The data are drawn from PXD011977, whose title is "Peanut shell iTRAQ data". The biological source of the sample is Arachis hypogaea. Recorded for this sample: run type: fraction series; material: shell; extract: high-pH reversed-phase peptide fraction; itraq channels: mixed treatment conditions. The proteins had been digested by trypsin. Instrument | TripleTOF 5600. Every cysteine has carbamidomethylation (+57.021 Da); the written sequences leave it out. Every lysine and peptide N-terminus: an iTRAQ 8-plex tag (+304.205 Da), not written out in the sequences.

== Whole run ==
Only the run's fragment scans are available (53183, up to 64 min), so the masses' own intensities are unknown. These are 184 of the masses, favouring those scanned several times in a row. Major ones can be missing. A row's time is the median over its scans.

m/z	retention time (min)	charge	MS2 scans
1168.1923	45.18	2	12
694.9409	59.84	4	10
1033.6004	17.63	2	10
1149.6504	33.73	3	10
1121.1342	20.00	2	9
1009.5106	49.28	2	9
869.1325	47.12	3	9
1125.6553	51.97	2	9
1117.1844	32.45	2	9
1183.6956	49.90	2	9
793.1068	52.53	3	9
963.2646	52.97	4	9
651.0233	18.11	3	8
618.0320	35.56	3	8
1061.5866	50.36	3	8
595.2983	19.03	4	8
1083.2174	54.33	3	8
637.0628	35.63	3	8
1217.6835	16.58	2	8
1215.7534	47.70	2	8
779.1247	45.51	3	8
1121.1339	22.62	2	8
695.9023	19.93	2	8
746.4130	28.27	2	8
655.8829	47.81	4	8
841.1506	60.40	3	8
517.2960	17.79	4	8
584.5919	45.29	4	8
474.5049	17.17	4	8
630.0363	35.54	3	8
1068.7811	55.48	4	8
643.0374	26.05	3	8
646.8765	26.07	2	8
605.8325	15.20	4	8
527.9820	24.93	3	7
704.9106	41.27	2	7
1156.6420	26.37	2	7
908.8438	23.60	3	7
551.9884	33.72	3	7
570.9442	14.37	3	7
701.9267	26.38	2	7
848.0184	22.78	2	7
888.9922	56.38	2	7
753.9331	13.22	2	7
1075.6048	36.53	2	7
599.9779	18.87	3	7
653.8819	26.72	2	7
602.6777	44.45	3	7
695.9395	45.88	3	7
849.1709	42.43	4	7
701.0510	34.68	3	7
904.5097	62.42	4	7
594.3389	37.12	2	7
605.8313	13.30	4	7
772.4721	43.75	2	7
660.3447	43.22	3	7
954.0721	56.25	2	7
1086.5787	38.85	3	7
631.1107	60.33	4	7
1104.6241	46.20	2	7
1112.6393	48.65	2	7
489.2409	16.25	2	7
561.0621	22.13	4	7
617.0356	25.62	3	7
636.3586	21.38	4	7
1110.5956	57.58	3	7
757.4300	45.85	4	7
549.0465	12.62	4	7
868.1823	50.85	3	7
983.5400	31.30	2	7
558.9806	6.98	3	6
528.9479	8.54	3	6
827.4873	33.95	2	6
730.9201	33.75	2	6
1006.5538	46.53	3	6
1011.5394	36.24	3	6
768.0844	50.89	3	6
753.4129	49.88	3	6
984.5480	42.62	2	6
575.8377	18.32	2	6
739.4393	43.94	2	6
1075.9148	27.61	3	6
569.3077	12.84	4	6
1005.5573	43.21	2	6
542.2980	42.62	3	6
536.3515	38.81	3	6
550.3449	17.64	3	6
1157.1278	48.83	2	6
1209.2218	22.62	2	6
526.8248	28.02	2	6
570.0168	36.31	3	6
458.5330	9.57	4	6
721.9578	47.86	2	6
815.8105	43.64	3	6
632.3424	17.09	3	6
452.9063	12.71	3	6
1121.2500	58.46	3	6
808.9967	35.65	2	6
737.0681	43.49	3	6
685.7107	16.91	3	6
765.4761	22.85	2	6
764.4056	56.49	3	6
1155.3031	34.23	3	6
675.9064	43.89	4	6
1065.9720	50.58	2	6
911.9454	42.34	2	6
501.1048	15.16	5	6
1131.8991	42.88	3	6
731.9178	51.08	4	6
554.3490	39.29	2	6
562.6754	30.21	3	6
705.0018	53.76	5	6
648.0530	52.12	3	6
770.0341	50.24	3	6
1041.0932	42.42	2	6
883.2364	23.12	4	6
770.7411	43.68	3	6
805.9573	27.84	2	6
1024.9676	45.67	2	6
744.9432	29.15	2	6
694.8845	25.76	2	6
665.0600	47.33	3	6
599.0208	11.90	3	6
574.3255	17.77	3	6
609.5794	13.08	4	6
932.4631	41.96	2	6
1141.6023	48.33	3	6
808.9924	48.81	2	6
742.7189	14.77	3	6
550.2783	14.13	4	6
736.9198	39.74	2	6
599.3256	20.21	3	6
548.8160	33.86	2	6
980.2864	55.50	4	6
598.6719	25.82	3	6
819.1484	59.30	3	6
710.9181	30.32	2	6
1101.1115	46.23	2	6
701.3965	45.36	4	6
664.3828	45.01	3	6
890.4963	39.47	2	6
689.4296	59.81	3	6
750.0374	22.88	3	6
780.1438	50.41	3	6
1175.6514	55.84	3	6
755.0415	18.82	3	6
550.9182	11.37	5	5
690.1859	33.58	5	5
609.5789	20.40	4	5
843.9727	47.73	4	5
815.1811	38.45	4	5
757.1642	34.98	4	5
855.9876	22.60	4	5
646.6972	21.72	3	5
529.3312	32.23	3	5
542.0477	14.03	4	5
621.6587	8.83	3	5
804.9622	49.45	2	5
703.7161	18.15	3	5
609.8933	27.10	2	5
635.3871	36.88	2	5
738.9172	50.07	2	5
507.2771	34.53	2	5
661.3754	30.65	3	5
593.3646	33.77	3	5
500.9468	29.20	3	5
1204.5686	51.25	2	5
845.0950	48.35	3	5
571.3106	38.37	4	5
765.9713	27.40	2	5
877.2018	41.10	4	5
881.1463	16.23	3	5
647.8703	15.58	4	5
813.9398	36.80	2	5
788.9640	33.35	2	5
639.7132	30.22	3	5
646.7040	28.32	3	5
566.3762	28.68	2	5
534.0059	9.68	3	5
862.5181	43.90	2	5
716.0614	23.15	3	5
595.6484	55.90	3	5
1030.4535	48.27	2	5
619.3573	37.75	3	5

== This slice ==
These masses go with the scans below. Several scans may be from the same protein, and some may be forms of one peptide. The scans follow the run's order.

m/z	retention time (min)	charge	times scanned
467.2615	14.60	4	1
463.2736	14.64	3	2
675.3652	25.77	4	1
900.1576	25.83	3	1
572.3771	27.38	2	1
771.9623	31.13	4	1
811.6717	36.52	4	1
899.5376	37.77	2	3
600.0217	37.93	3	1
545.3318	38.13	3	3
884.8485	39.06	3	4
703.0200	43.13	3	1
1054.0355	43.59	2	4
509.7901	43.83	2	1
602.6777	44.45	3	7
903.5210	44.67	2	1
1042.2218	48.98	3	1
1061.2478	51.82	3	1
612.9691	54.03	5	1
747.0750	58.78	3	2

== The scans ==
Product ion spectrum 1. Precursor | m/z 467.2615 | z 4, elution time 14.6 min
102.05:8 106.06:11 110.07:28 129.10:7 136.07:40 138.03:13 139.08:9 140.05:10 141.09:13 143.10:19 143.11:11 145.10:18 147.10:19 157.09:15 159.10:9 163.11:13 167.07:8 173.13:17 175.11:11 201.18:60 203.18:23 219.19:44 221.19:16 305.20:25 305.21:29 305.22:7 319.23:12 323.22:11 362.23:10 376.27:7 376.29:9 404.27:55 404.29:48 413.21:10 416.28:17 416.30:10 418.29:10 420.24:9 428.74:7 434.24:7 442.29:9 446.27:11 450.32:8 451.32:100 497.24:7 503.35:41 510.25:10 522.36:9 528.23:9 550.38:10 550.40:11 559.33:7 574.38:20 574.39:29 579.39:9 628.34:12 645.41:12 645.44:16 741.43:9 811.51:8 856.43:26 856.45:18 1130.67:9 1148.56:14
Peak labels:
mz,ion
376.29,a1
404.29,b1
413.21,internal PSID
451.32,y1
503.35,b2
522.36,y2
574.39,b3
579.39,y3
645.41,b4
811.51,b6-H2O
Best candidate: VVAAPSIDDDGAK (99%)
Probable second peptide in the scan: HGEIDYEAVVK, 4+, precursor 467.76. Ions: b3 628.34, b4 741.43, b5 856.45, b7 1148.56

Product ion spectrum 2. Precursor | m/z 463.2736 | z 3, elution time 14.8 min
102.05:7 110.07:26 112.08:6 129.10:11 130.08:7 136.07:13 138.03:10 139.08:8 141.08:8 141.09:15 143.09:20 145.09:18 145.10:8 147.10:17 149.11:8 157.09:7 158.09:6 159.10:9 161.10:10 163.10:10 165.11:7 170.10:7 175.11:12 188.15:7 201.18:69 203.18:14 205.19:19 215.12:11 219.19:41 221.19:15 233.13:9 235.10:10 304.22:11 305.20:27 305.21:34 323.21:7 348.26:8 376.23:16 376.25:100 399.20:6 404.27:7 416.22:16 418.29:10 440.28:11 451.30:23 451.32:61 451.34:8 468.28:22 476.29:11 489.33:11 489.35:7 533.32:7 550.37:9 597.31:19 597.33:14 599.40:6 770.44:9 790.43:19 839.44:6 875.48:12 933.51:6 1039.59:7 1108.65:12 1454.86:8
Peak labels:
mz,ion
348.26,a1
376.25,b1
451.32,y1
489.33,b2
770.44,y4
790.43,b5
Best candidate: AIEGDFK (99%)

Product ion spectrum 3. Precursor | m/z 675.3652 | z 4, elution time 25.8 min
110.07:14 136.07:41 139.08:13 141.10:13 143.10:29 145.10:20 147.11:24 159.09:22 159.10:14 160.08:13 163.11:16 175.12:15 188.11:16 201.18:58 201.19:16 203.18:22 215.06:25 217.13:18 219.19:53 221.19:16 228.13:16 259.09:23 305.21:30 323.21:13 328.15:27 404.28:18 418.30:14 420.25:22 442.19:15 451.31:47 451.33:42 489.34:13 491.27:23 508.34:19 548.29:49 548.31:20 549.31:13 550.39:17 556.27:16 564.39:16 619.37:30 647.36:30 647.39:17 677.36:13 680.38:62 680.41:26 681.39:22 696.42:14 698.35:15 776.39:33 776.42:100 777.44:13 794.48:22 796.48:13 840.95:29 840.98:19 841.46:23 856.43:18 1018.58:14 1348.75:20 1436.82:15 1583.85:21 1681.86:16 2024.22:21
Peak labels:
mz,ion
305.21,whole tag
451.33,y1
491.27,b2
548.29,b3
619.37,a4
647.36,b4
776.42,b5
840.95,y12^2
1583.85,y11
Best candidate: DAGVEIEPFGDLNTEAERK (90%)

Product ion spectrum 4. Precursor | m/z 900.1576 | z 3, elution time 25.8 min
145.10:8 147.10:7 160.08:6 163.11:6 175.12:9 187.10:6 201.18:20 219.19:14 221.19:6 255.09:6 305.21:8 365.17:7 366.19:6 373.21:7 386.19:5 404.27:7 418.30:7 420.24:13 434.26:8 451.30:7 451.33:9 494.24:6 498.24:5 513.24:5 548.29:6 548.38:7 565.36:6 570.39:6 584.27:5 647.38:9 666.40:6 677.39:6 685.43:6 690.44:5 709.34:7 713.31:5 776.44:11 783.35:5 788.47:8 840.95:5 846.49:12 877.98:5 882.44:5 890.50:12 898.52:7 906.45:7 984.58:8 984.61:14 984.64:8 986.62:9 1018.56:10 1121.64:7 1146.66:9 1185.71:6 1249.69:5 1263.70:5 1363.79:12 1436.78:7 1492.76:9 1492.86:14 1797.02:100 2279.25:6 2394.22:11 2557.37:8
The same neutral mass as scan 3, in a different charge state and at about the same time. Recurring here: that scan's b3, b4 and y12^2.
Peak labels:
mz,ion
305.21,whole tag
420.24,b1
548.29,b3
647.38,b4
840.95,y12^2
1436.78,y10
Best candidate: DAGVEIEPFGDLNTEAERK (90%)

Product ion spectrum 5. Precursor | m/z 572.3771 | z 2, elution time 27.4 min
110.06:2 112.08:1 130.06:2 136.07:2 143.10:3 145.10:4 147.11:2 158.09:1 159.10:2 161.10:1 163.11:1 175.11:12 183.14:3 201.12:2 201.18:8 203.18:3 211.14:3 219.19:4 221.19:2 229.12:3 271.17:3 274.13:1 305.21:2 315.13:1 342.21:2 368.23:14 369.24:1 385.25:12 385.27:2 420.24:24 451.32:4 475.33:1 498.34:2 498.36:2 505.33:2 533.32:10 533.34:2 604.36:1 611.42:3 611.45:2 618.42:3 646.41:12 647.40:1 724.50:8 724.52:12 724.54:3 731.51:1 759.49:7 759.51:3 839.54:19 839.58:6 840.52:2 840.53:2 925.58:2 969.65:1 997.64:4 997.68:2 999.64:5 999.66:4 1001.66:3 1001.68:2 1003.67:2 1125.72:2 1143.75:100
Peak labels:
mz,ion
271.17,y2-NH3
305.21,whole tag
368.23,y3-NH3
385.25,y3
420.24,b1
498.34,y4
505.33,a2
533.32,b2
611.42,y5
618.42,a3
646.41,b3
724.50,y6
759.49,b4
969.65,b6
Best candidate: DLLIPLR (99%)

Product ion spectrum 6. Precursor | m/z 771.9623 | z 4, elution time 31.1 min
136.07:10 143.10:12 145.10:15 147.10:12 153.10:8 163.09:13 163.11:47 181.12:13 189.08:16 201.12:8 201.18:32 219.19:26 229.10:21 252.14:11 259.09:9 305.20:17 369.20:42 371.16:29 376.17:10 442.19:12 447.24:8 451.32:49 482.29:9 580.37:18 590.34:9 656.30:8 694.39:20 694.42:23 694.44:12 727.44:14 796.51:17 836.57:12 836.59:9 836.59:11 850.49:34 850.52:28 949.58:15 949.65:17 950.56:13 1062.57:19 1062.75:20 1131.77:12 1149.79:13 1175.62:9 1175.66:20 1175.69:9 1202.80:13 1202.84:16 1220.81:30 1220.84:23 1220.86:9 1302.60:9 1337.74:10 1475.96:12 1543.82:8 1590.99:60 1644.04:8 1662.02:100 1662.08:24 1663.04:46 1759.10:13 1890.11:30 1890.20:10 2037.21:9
Peak labels:
mz,ion
371.16,internal PSAD
376.17,internal PMF
442.19,internal PSADA
451.32,y1
580.37,y2
694.42,y3
694.44,b8-NH3^2
836.59,b2
850.49,y5
949.58,y6
949.65,b3
1062.75,b4
1131.77,b5-H2O
1149.79,b5
1202.80,b6-H2O
1220.81,b6
1475.96,b9
1590.99,b10
1662.02,b11
1759.10,b12
1890.11,b13
2037.21,b14
Best candidate: KVIISAPSADAPMFVVGVNEK (99%)

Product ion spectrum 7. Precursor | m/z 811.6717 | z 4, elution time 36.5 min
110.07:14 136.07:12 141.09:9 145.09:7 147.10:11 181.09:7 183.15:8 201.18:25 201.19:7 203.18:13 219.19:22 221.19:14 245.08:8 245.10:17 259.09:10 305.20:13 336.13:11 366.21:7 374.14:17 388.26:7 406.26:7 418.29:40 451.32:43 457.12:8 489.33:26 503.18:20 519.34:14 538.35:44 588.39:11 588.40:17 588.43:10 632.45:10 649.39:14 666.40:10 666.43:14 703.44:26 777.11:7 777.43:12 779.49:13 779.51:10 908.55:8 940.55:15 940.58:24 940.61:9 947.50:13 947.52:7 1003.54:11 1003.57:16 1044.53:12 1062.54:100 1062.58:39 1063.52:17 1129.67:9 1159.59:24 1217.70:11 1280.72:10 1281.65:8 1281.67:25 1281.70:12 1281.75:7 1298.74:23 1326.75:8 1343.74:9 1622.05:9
Peak labels:
mz,ion
245.10,internal PM(ox)
259.09,internal EE
418.29,b1
451.32,y1
489.33,b2
538.35,y2
588.40,b3
649.39,y3-NH3
666.40,y3
703.44,b4
779.49,y4
908.55,y5
947.50,b6
1044.53,b7-H2O
1062.54,b7
1159.59,b8
1281.67,y8
Best candidate: LAVDEDDPLAGNYGDIPM(ox)EELQSK (99%)

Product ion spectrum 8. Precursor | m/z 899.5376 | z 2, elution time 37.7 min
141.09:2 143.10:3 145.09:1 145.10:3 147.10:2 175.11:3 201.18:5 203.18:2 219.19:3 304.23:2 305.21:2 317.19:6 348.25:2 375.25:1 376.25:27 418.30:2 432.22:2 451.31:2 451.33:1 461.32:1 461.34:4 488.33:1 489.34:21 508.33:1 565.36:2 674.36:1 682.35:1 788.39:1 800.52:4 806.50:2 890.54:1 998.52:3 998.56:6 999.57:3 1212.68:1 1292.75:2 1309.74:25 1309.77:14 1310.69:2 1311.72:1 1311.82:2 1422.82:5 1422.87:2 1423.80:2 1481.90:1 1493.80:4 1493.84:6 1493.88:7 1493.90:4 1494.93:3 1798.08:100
Peak labels:
mz,ion
317.19,y3
348.25,a1
376.25,b1
432.22,y4
461.34,a2
489.34,b2
674.36,y6
682.35,internal PINLED
788.39,y7
800.52,b5
890.54,parent-H2O^2
998.52,y9
1212.68,y11
1309.74,y12
1422.82,y13
Best candidate: ALPTLPINLEDAAR (99%)

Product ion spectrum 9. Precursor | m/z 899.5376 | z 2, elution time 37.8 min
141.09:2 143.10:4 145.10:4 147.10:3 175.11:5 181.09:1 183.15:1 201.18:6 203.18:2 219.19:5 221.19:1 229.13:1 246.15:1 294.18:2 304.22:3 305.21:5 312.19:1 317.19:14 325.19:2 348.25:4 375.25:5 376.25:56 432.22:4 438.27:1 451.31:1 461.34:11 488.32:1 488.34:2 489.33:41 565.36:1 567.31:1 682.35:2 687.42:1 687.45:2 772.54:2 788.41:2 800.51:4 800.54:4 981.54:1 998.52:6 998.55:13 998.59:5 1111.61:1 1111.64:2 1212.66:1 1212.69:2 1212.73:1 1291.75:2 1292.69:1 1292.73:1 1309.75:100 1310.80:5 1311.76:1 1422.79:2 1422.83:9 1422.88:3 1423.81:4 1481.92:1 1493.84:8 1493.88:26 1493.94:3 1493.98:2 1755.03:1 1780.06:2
Same precursor as scan 8 and at about the same time. Shared peaks include scan 8's b1, b2, b5, y3, y4, y9 and y11.
Peak labels:
mz,ion
175.11,y1
229.13,y2-NH3
294.18,internal LPT-H2O
305.21,whole tag
312.19,internal LPT
317.19,y3
325.19,internal PIN
348.25,a1
376.25,b1
432.22,y4
461.34,a2
489.33,b2
567.31,internal PINLE
687.42,b4
800.51,b5
998.52,y9
1111.61,y10
1212.66,y11
1292.69,y12-NH3
1422.79,y13
Best candidate: ALPTLPINLEDAAR (99%)

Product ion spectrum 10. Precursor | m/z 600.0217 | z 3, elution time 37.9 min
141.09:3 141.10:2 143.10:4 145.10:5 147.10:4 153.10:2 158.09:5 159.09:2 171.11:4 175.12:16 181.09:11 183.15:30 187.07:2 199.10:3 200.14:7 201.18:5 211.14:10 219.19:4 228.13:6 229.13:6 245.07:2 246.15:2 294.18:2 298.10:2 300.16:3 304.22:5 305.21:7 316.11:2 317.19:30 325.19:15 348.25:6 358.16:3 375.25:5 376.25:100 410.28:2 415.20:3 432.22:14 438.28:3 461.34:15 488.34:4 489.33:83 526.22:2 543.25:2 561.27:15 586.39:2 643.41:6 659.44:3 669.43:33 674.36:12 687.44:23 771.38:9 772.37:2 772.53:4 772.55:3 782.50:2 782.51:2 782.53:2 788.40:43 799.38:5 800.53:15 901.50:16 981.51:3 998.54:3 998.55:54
The same neutral mass as scan 8, in a different charge state and at about the same time. The peaks in common include that scan's b1, b2, b5, y3, y4, y6, y7 and y9.
Peak labels:
mz,ion
175.12,y1
229.13,y2-NH3
246.15,y2
300.16,y3-NH3
317.19,y3
348.25,a1
358.16,internal LED
376.25,b1
415.20,y4-NH3
432.22,y4
438.28,internal LPIN
461.34,a2
489.33,b2
543.25,y5-H2O
561.27,y5
586.39,b3
659.44,a4
669.43,b4-H2O
674.36,y6
687.44,b4
771.38,y7-NH3
772.53,a5
782.51,b5-H2O
788.40,y7
800.53,b5
901.50,y8
981.51,y9-NH3
998.54,y9
Best candidate: ALPTLPINLEDAAR (99%)

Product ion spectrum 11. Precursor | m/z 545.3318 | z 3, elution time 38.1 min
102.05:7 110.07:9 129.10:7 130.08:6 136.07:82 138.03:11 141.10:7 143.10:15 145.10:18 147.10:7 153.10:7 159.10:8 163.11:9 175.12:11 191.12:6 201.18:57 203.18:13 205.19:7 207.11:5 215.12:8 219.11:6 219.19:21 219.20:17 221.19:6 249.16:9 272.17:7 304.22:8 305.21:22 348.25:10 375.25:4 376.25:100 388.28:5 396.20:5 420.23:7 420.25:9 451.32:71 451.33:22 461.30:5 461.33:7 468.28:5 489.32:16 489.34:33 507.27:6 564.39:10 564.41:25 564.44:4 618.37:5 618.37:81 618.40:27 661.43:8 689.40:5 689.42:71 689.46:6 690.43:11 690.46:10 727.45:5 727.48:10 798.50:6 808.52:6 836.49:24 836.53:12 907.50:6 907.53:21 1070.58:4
Peak labels:
mz,ion
348.25,a1
376.25,b1
420.25,y8^3
451.32,y1
461.33,a2
489.34,b2
564.41,y2
618.37,b3
661.43,a4
689.42,b4
727.48,y3
798.50,y4
836.49,b5
907.53,b6
1070.58,b7
Best candidate: AIEAFAYLK (99%)

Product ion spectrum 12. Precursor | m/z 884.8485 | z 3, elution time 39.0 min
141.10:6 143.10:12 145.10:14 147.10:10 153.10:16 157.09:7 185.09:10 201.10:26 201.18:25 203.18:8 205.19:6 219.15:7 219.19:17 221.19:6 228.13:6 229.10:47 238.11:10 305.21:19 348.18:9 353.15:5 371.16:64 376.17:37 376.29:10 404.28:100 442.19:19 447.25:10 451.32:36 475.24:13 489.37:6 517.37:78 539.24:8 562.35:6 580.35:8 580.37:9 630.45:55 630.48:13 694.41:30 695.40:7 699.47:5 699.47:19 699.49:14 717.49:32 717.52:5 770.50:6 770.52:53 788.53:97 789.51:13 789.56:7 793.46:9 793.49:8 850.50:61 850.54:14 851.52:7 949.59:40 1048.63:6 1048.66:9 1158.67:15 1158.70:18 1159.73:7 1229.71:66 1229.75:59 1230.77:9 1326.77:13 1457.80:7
Compared with scan 6, the neutral mass is about 432.30 Da lighter. Shared peaks include that scan's y1, y3 and y5. Shifted by that mass: that scan's b2 to 404.28 (b1 here), b3 to 517.37 (b2 here), b4 to 630.45 (b3 here), b5 to 717.49 (b4 here), b6 to 788.53 (b5 here).
Peak labels:
mz,ion
371.16,internal PSAD
376.17,internal PMF
376.29,a1
404.28,b1
442.19,internal PSADA
451.32,y1
475.24,internal PMFV
489.37,a2
517.37,b2
562.35,y2-H2O
580.35,y2
630.45,b3
694.41,y3
699.47,b4-H2O
717.49,b4
770.50,b5-H2O
788.53,b5
793.46,y4
850.50,y5
1048.63,y7
1158.67,b9
1229.71,b10
1326.77,b11
1457.80,b12
Best candidate: VIISAPSADAPMFVVGVNEK (99%)

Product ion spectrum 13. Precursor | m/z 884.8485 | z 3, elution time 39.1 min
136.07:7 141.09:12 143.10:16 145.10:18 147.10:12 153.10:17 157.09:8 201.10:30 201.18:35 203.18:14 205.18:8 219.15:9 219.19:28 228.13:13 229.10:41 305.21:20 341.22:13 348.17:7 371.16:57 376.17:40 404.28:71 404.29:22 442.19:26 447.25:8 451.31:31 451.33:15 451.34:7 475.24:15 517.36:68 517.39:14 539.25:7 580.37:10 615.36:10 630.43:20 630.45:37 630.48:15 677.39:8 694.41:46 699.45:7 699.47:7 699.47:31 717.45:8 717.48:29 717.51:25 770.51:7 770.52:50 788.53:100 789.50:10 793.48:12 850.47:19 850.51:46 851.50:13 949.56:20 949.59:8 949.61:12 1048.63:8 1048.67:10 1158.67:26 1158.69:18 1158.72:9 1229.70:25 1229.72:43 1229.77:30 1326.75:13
The same precursor as scan 12 and at about the same time. Shared peaks include that scan's b9, b10, b11, y1, y2, y3, y4 and y7.
Peak labels:
mz,ion
371.16,internal PSAD
376.17,internal PMF
404.28,b1
451.31,y1
475.24,internal PMFV
517.36,b2
580.37,y2
630.45,b3
694.41,y3
699.47,b4-H2O
717.48,b4
770.51,b5-H2O
788.53,b5
793.48,y4
949.56,y6
1048.63,y7
1158.67,b9
1229.70,b10
1326.75,b11
Best candidate: VIISAPSADAPMFVVGVNEK (99%)

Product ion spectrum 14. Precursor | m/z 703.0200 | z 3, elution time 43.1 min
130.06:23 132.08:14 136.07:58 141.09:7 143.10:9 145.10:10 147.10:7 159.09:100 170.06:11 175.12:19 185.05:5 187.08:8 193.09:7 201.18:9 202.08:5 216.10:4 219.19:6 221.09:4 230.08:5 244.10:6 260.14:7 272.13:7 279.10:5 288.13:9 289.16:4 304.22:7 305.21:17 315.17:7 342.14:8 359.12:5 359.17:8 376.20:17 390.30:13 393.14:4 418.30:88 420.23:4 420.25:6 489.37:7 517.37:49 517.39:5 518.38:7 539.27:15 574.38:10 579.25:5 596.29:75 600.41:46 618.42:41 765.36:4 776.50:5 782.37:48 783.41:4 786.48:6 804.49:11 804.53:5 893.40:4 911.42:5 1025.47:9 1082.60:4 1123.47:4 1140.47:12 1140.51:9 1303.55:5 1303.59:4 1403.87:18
Peak labels:
mz,ion
175.12,y1
244.10,internal NE
279.10,internal YD
288.13,internal TW
289.16,y2
359.17,y3-NH3
376.20,y3
390.30,a1
418.30,b1
489.37,a2
517.37,b2
539.27,y4
579.25,y5-NH3
596.29,y5
600.41,b3-H2O
618.42,b3
782.37,y6
786.48,b4-H2O
804.49,b4
893.40,y7-H2O
911.42,y7
1025.47,y8
1082.60,b6
1123.47,y9-NH3
1140.47,y9
1303.55,y10
Best candidate: LVTWYDNEWGYSNR (99%)

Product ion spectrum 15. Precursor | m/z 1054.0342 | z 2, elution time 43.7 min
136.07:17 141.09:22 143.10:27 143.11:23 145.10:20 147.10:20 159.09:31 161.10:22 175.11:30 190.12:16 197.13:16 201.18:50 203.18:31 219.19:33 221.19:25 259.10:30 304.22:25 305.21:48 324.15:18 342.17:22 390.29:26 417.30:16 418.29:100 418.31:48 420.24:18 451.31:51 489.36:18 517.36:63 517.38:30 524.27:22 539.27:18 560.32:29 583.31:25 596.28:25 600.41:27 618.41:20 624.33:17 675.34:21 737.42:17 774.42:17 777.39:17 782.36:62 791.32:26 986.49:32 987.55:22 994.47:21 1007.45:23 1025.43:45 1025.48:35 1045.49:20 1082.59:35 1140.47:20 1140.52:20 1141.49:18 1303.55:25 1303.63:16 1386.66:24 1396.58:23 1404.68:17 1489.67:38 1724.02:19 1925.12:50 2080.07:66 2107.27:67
Same neutral mass as scan 14, in a different charge state. The peaks in common include that scan's b2, b3, b6, y4, y5, y6, y9 and y10.
Peak labels:
mz,ion
136.07,imm. Y
159.09,imm. W
418.29,b1
489.36,a2
517.36,b2
539.27,y4
596.28,y5
600.41,b3-H2O
618.41,b3
782.36,y6
1007.45,y8-H2O
1025.43,y8
1045.49,parent-NH3^2
1082.59,b6
1140.47,y9
1303.55,y10
Best candidate: LVTWYDNEWGYSNR (99%)

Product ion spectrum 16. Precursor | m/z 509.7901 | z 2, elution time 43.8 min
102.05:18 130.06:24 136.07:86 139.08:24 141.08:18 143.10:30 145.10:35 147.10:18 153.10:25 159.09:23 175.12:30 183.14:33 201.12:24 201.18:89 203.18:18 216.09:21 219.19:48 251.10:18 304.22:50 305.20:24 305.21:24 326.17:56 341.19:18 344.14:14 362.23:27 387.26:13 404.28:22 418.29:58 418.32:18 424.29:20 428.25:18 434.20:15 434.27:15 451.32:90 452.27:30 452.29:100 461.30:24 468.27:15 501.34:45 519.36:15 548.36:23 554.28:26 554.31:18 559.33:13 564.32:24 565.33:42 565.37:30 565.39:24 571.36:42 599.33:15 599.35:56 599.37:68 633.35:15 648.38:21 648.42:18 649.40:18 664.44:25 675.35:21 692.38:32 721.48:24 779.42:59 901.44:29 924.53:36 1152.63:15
Peak labels: none made
Best candidate: none found

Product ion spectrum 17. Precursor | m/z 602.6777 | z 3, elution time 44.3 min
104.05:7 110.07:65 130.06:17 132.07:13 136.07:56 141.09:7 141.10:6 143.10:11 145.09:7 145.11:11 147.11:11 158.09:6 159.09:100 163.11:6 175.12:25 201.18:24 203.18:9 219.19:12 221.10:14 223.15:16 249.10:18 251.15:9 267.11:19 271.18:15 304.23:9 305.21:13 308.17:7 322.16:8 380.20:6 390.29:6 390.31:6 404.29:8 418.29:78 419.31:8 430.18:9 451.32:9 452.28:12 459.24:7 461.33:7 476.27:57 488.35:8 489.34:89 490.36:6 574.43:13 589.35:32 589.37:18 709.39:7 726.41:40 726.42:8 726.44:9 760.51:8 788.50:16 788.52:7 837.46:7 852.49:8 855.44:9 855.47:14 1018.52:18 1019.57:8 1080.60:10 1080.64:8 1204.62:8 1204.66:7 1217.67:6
Peak labels:
mz,ion
271.18,y2-NH3
308.17,internal HLG
390.31,a1
418.29,b1
430.18,internal YEH
459.24,y4-NH3
461.33,a2
476.27,y4
489.34,b2
574.43,a3
589.35,y5
709.39,y6-NH3
726.41,y6
760.51,a4
788.50,b4
855.44,y7
1018.52,y8
1080.60,b6
1217.67,b7
Best candidate: LALWYEHLGMIR (99%)

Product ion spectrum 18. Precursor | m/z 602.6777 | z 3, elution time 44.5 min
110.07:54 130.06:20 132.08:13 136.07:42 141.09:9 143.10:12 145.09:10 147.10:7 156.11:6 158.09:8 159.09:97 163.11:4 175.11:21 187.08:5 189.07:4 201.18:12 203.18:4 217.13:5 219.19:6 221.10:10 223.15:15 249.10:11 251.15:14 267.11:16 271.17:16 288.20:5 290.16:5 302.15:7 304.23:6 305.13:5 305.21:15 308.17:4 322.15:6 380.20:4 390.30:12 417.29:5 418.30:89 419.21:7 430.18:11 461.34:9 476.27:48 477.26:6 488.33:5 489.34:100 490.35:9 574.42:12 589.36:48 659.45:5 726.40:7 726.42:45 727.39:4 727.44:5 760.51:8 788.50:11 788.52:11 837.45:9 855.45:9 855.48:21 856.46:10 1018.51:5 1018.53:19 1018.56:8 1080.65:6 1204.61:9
The same precursor as scan 17 and at about the same time. The peaks in common include scan 17's b1, b2, b4, y4, y5, y6, y7 and y8.
Peak labels:
mz,ion
271.17,y2-NH3
288.20,y2
302.15,internal LGM
308.17,internal HLG
390.30,a1
418.30,b1
461.34,a2
476.27,y4
489.34,b2
574.42,a3
589.36,y5
726.40,y6
788.50,b4
837.45,y7-H2O
855.45,y7
1018.51,y8
1204.61,y9
Best candidate: LALWYEHLGMIR (99%)

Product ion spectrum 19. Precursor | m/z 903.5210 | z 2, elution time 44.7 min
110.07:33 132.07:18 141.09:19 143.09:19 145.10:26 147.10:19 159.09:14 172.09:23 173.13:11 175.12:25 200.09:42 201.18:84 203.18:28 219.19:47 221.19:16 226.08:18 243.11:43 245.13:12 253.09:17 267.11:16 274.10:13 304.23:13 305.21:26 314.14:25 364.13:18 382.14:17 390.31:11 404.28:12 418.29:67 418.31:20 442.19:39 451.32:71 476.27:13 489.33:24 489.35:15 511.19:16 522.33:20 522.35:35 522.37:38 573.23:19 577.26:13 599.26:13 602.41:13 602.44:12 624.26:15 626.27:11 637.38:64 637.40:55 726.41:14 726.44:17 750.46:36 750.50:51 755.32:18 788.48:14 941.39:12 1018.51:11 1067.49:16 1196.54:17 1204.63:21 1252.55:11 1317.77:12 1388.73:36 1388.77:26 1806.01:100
Same neutral mass as scan 17, in a different charge state and at about the same time. Recurring here: that scan's b1, b2, y4, y6 and y8.
Peak labels:
mz,ion
159.09,imm. W
175.12,y1
305.21,whole tag
390.31,a1
418.29,b1
476.27,y4
489.33,b2
602.41,b3
726.41,y6
788.48,b4
1018.51,y8
1388.73,y11
Best candidate: LALWYEHLGMIR (90%)

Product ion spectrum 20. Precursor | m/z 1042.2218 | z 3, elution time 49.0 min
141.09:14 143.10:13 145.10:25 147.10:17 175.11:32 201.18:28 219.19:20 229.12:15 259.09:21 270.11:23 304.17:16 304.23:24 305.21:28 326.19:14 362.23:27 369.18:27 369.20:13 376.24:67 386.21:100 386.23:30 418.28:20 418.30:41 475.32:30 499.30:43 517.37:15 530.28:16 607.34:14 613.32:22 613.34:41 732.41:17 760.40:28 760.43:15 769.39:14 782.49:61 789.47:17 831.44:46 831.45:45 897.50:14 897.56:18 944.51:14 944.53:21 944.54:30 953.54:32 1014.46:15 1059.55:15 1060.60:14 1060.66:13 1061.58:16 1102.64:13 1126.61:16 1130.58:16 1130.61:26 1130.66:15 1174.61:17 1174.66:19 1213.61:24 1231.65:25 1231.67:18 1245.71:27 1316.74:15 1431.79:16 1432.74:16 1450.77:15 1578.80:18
Peak labels: none made
Best candidate: not identified

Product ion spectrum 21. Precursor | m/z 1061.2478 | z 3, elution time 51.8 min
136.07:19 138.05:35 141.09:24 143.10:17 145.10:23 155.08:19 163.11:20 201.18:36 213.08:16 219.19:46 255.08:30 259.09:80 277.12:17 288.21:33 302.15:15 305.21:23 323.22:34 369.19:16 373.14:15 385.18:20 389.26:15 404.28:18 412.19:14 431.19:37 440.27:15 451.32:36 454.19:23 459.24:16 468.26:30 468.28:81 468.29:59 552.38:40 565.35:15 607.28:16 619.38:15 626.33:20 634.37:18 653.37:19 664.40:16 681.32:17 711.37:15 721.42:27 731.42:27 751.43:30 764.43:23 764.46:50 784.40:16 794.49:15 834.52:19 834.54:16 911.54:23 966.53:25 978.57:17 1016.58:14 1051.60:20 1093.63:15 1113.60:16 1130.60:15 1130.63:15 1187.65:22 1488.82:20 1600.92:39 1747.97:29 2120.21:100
Peak labels:
mz,ion
451.32,y1
468.28,b1
552.38,y2
664.40,b3
721.42,b4
764.43,y4
834.52,b5
978.57,b7
1187.65,y7
Best candidate: YPVGISGDGTVTELPGFEFFPDTK (90%)

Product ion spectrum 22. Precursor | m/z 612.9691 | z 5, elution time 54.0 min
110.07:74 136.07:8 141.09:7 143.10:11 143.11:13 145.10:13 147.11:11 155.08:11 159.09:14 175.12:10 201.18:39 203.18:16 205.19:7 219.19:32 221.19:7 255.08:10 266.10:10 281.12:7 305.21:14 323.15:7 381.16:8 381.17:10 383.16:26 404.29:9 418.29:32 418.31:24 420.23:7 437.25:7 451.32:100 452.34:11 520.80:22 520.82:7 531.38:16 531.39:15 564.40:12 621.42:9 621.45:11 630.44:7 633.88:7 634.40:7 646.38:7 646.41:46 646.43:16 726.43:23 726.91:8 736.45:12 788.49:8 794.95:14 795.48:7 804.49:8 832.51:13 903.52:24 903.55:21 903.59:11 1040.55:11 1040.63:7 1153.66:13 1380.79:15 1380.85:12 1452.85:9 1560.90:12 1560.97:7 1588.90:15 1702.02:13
Peak labels:
mz,ion
305.21,whole tag
323.15,internal NAH
418.29,b1
451.32,y1
520.80,b6^2
531.38,b2
564.40,y2
621.42,y3
633.88,b8^2
646.41,b3
726.43,b10^2
736.45,y4
794.95,b11^2
903.52,b5
1153.66,b7
1380.79,b9
1560.90,a11
1588.90,b11
Best candidate: ILDWAHIINAHIISGPGIVDGLK (99%)

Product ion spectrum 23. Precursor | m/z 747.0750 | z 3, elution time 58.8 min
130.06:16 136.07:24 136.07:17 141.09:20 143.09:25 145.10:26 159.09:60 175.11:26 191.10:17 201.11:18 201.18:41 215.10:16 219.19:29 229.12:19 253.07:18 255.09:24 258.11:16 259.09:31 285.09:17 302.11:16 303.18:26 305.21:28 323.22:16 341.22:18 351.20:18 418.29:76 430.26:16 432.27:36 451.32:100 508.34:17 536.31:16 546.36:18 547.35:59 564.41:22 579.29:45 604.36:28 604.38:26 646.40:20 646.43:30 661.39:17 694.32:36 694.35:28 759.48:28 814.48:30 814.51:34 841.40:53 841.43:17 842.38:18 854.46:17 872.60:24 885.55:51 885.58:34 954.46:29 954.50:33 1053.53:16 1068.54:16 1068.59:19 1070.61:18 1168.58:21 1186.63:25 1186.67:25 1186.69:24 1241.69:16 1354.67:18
Peak labels:
mz,ion
303.18,y2
305.21,whole tag
418.29,b1
579.29,y4
604.36,b3
694.32,y5
814.51,b5
841.40,y6
885.55,b6
954.46,y7
1053.53,y8
1168.58,y9
1186.63,b8
1354.67,y10
Best candidate: LEGPIAWDVLFN(deam)FEQR (99%)

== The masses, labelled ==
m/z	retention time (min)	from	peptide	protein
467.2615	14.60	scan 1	VVAAPSIDDDGAK	Patellin-3 (A0A445DT01)
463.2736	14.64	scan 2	AIEGDFK	Uridine 5'-monophosphate synthase (A0A445DDJ7)
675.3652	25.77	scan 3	DAGVEIEPFGDLNTEAERK	aspartate--tRNA ligase (A0A445CWQ9)
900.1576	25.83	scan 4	DAGVEIEPFGDLNTEAERK	aspartate--tRNA ligase (A0A445CWQ9)
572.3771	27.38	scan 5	DLLIPLR	plda2
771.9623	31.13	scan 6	KVIISAPSADAPMFVVGVNEK	Glyceraldehyde-3-phosphate dehydrogenase (A0A444Y0K0)
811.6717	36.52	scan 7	LAVDEDDPLAGNYGDIPM(ox)EELQSK	aspartate--tRNA ligase (A0A445CWQ9)
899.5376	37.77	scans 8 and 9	ALPTLPINLEDAAR	aspartate--tRNA ligase (A0A445CWQ9)
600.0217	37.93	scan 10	ALPTLPINLEDAAR	aspartate--tRNA ligase (A0A445CWQ9)
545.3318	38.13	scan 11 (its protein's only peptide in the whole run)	AIEAFAYLK	Enoyl reductase (ER) domain-containing protein (A0A444Z207) (rests on one peptide)
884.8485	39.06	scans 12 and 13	VIISAPSADAPMFVVGVNEK	Glyceraldehyde-3-phosphate dehydrogenase (A0A444Y0K0)
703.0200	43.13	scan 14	LVTWYDNEWGYSNR	Glyceraldehyde-3-phosphate dehydrogenase (A0A444Y0K0)
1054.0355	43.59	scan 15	LVTWYDNEWGYSNR	Glyceraldehyde-3-phosphate dehydrogenase (A0A444Y0K0)
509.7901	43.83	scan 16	unlabelled	-
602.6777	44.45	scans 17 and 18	LALWYEHLGMIR	plda2
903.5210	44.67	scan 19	LALWYEHLGMIR	plda2
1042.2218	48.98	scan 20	unlabelled	-
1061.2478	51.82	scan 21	YPVGISGDGTVTELPGFEFFPDTK	plda2
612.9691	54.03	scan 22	ILDWAHIINAHIISGPGIVDGLK	Uridine 5'-monophosphate synthase (A0A445DDJ7)
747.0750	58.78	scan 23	LEGPIAWDVLFN(deam)FEQR	plda2

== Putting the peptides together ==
- Scans 2 and 22: 2 peptides of Uridine 5'-monophosphate synthase (Ahy_A04g018402, A0A445DDJ7). These scans cover residues 106-112 and 328-350 of its 479 residues.
- Scans 3, 4, 7, 8, 9 and 10: 3 peptides of aspartate--tRNA ligase (Ahy_A06g030553, A0A445CWQ9). These scans cover residues 53-76, 188-201 and 402-420 of its 546 residues.
- Scans 5, 17, 18, 19, 21 and 23: 4 peptides of Phospholipase D (plda2, Q2HWT8). These scans cover residues 409-424, 432-438, 714-725 and 767-790 of its 807 residues.
- Scans 6, 12, 13, 14 and 15: 3 peptides of Glyceraldehyde-3-phosphate dehydrogenase (Ahy_B08g090770, A0A444Y0K0). These scans cover residues 125-145 and 317-330 of its 345 residues.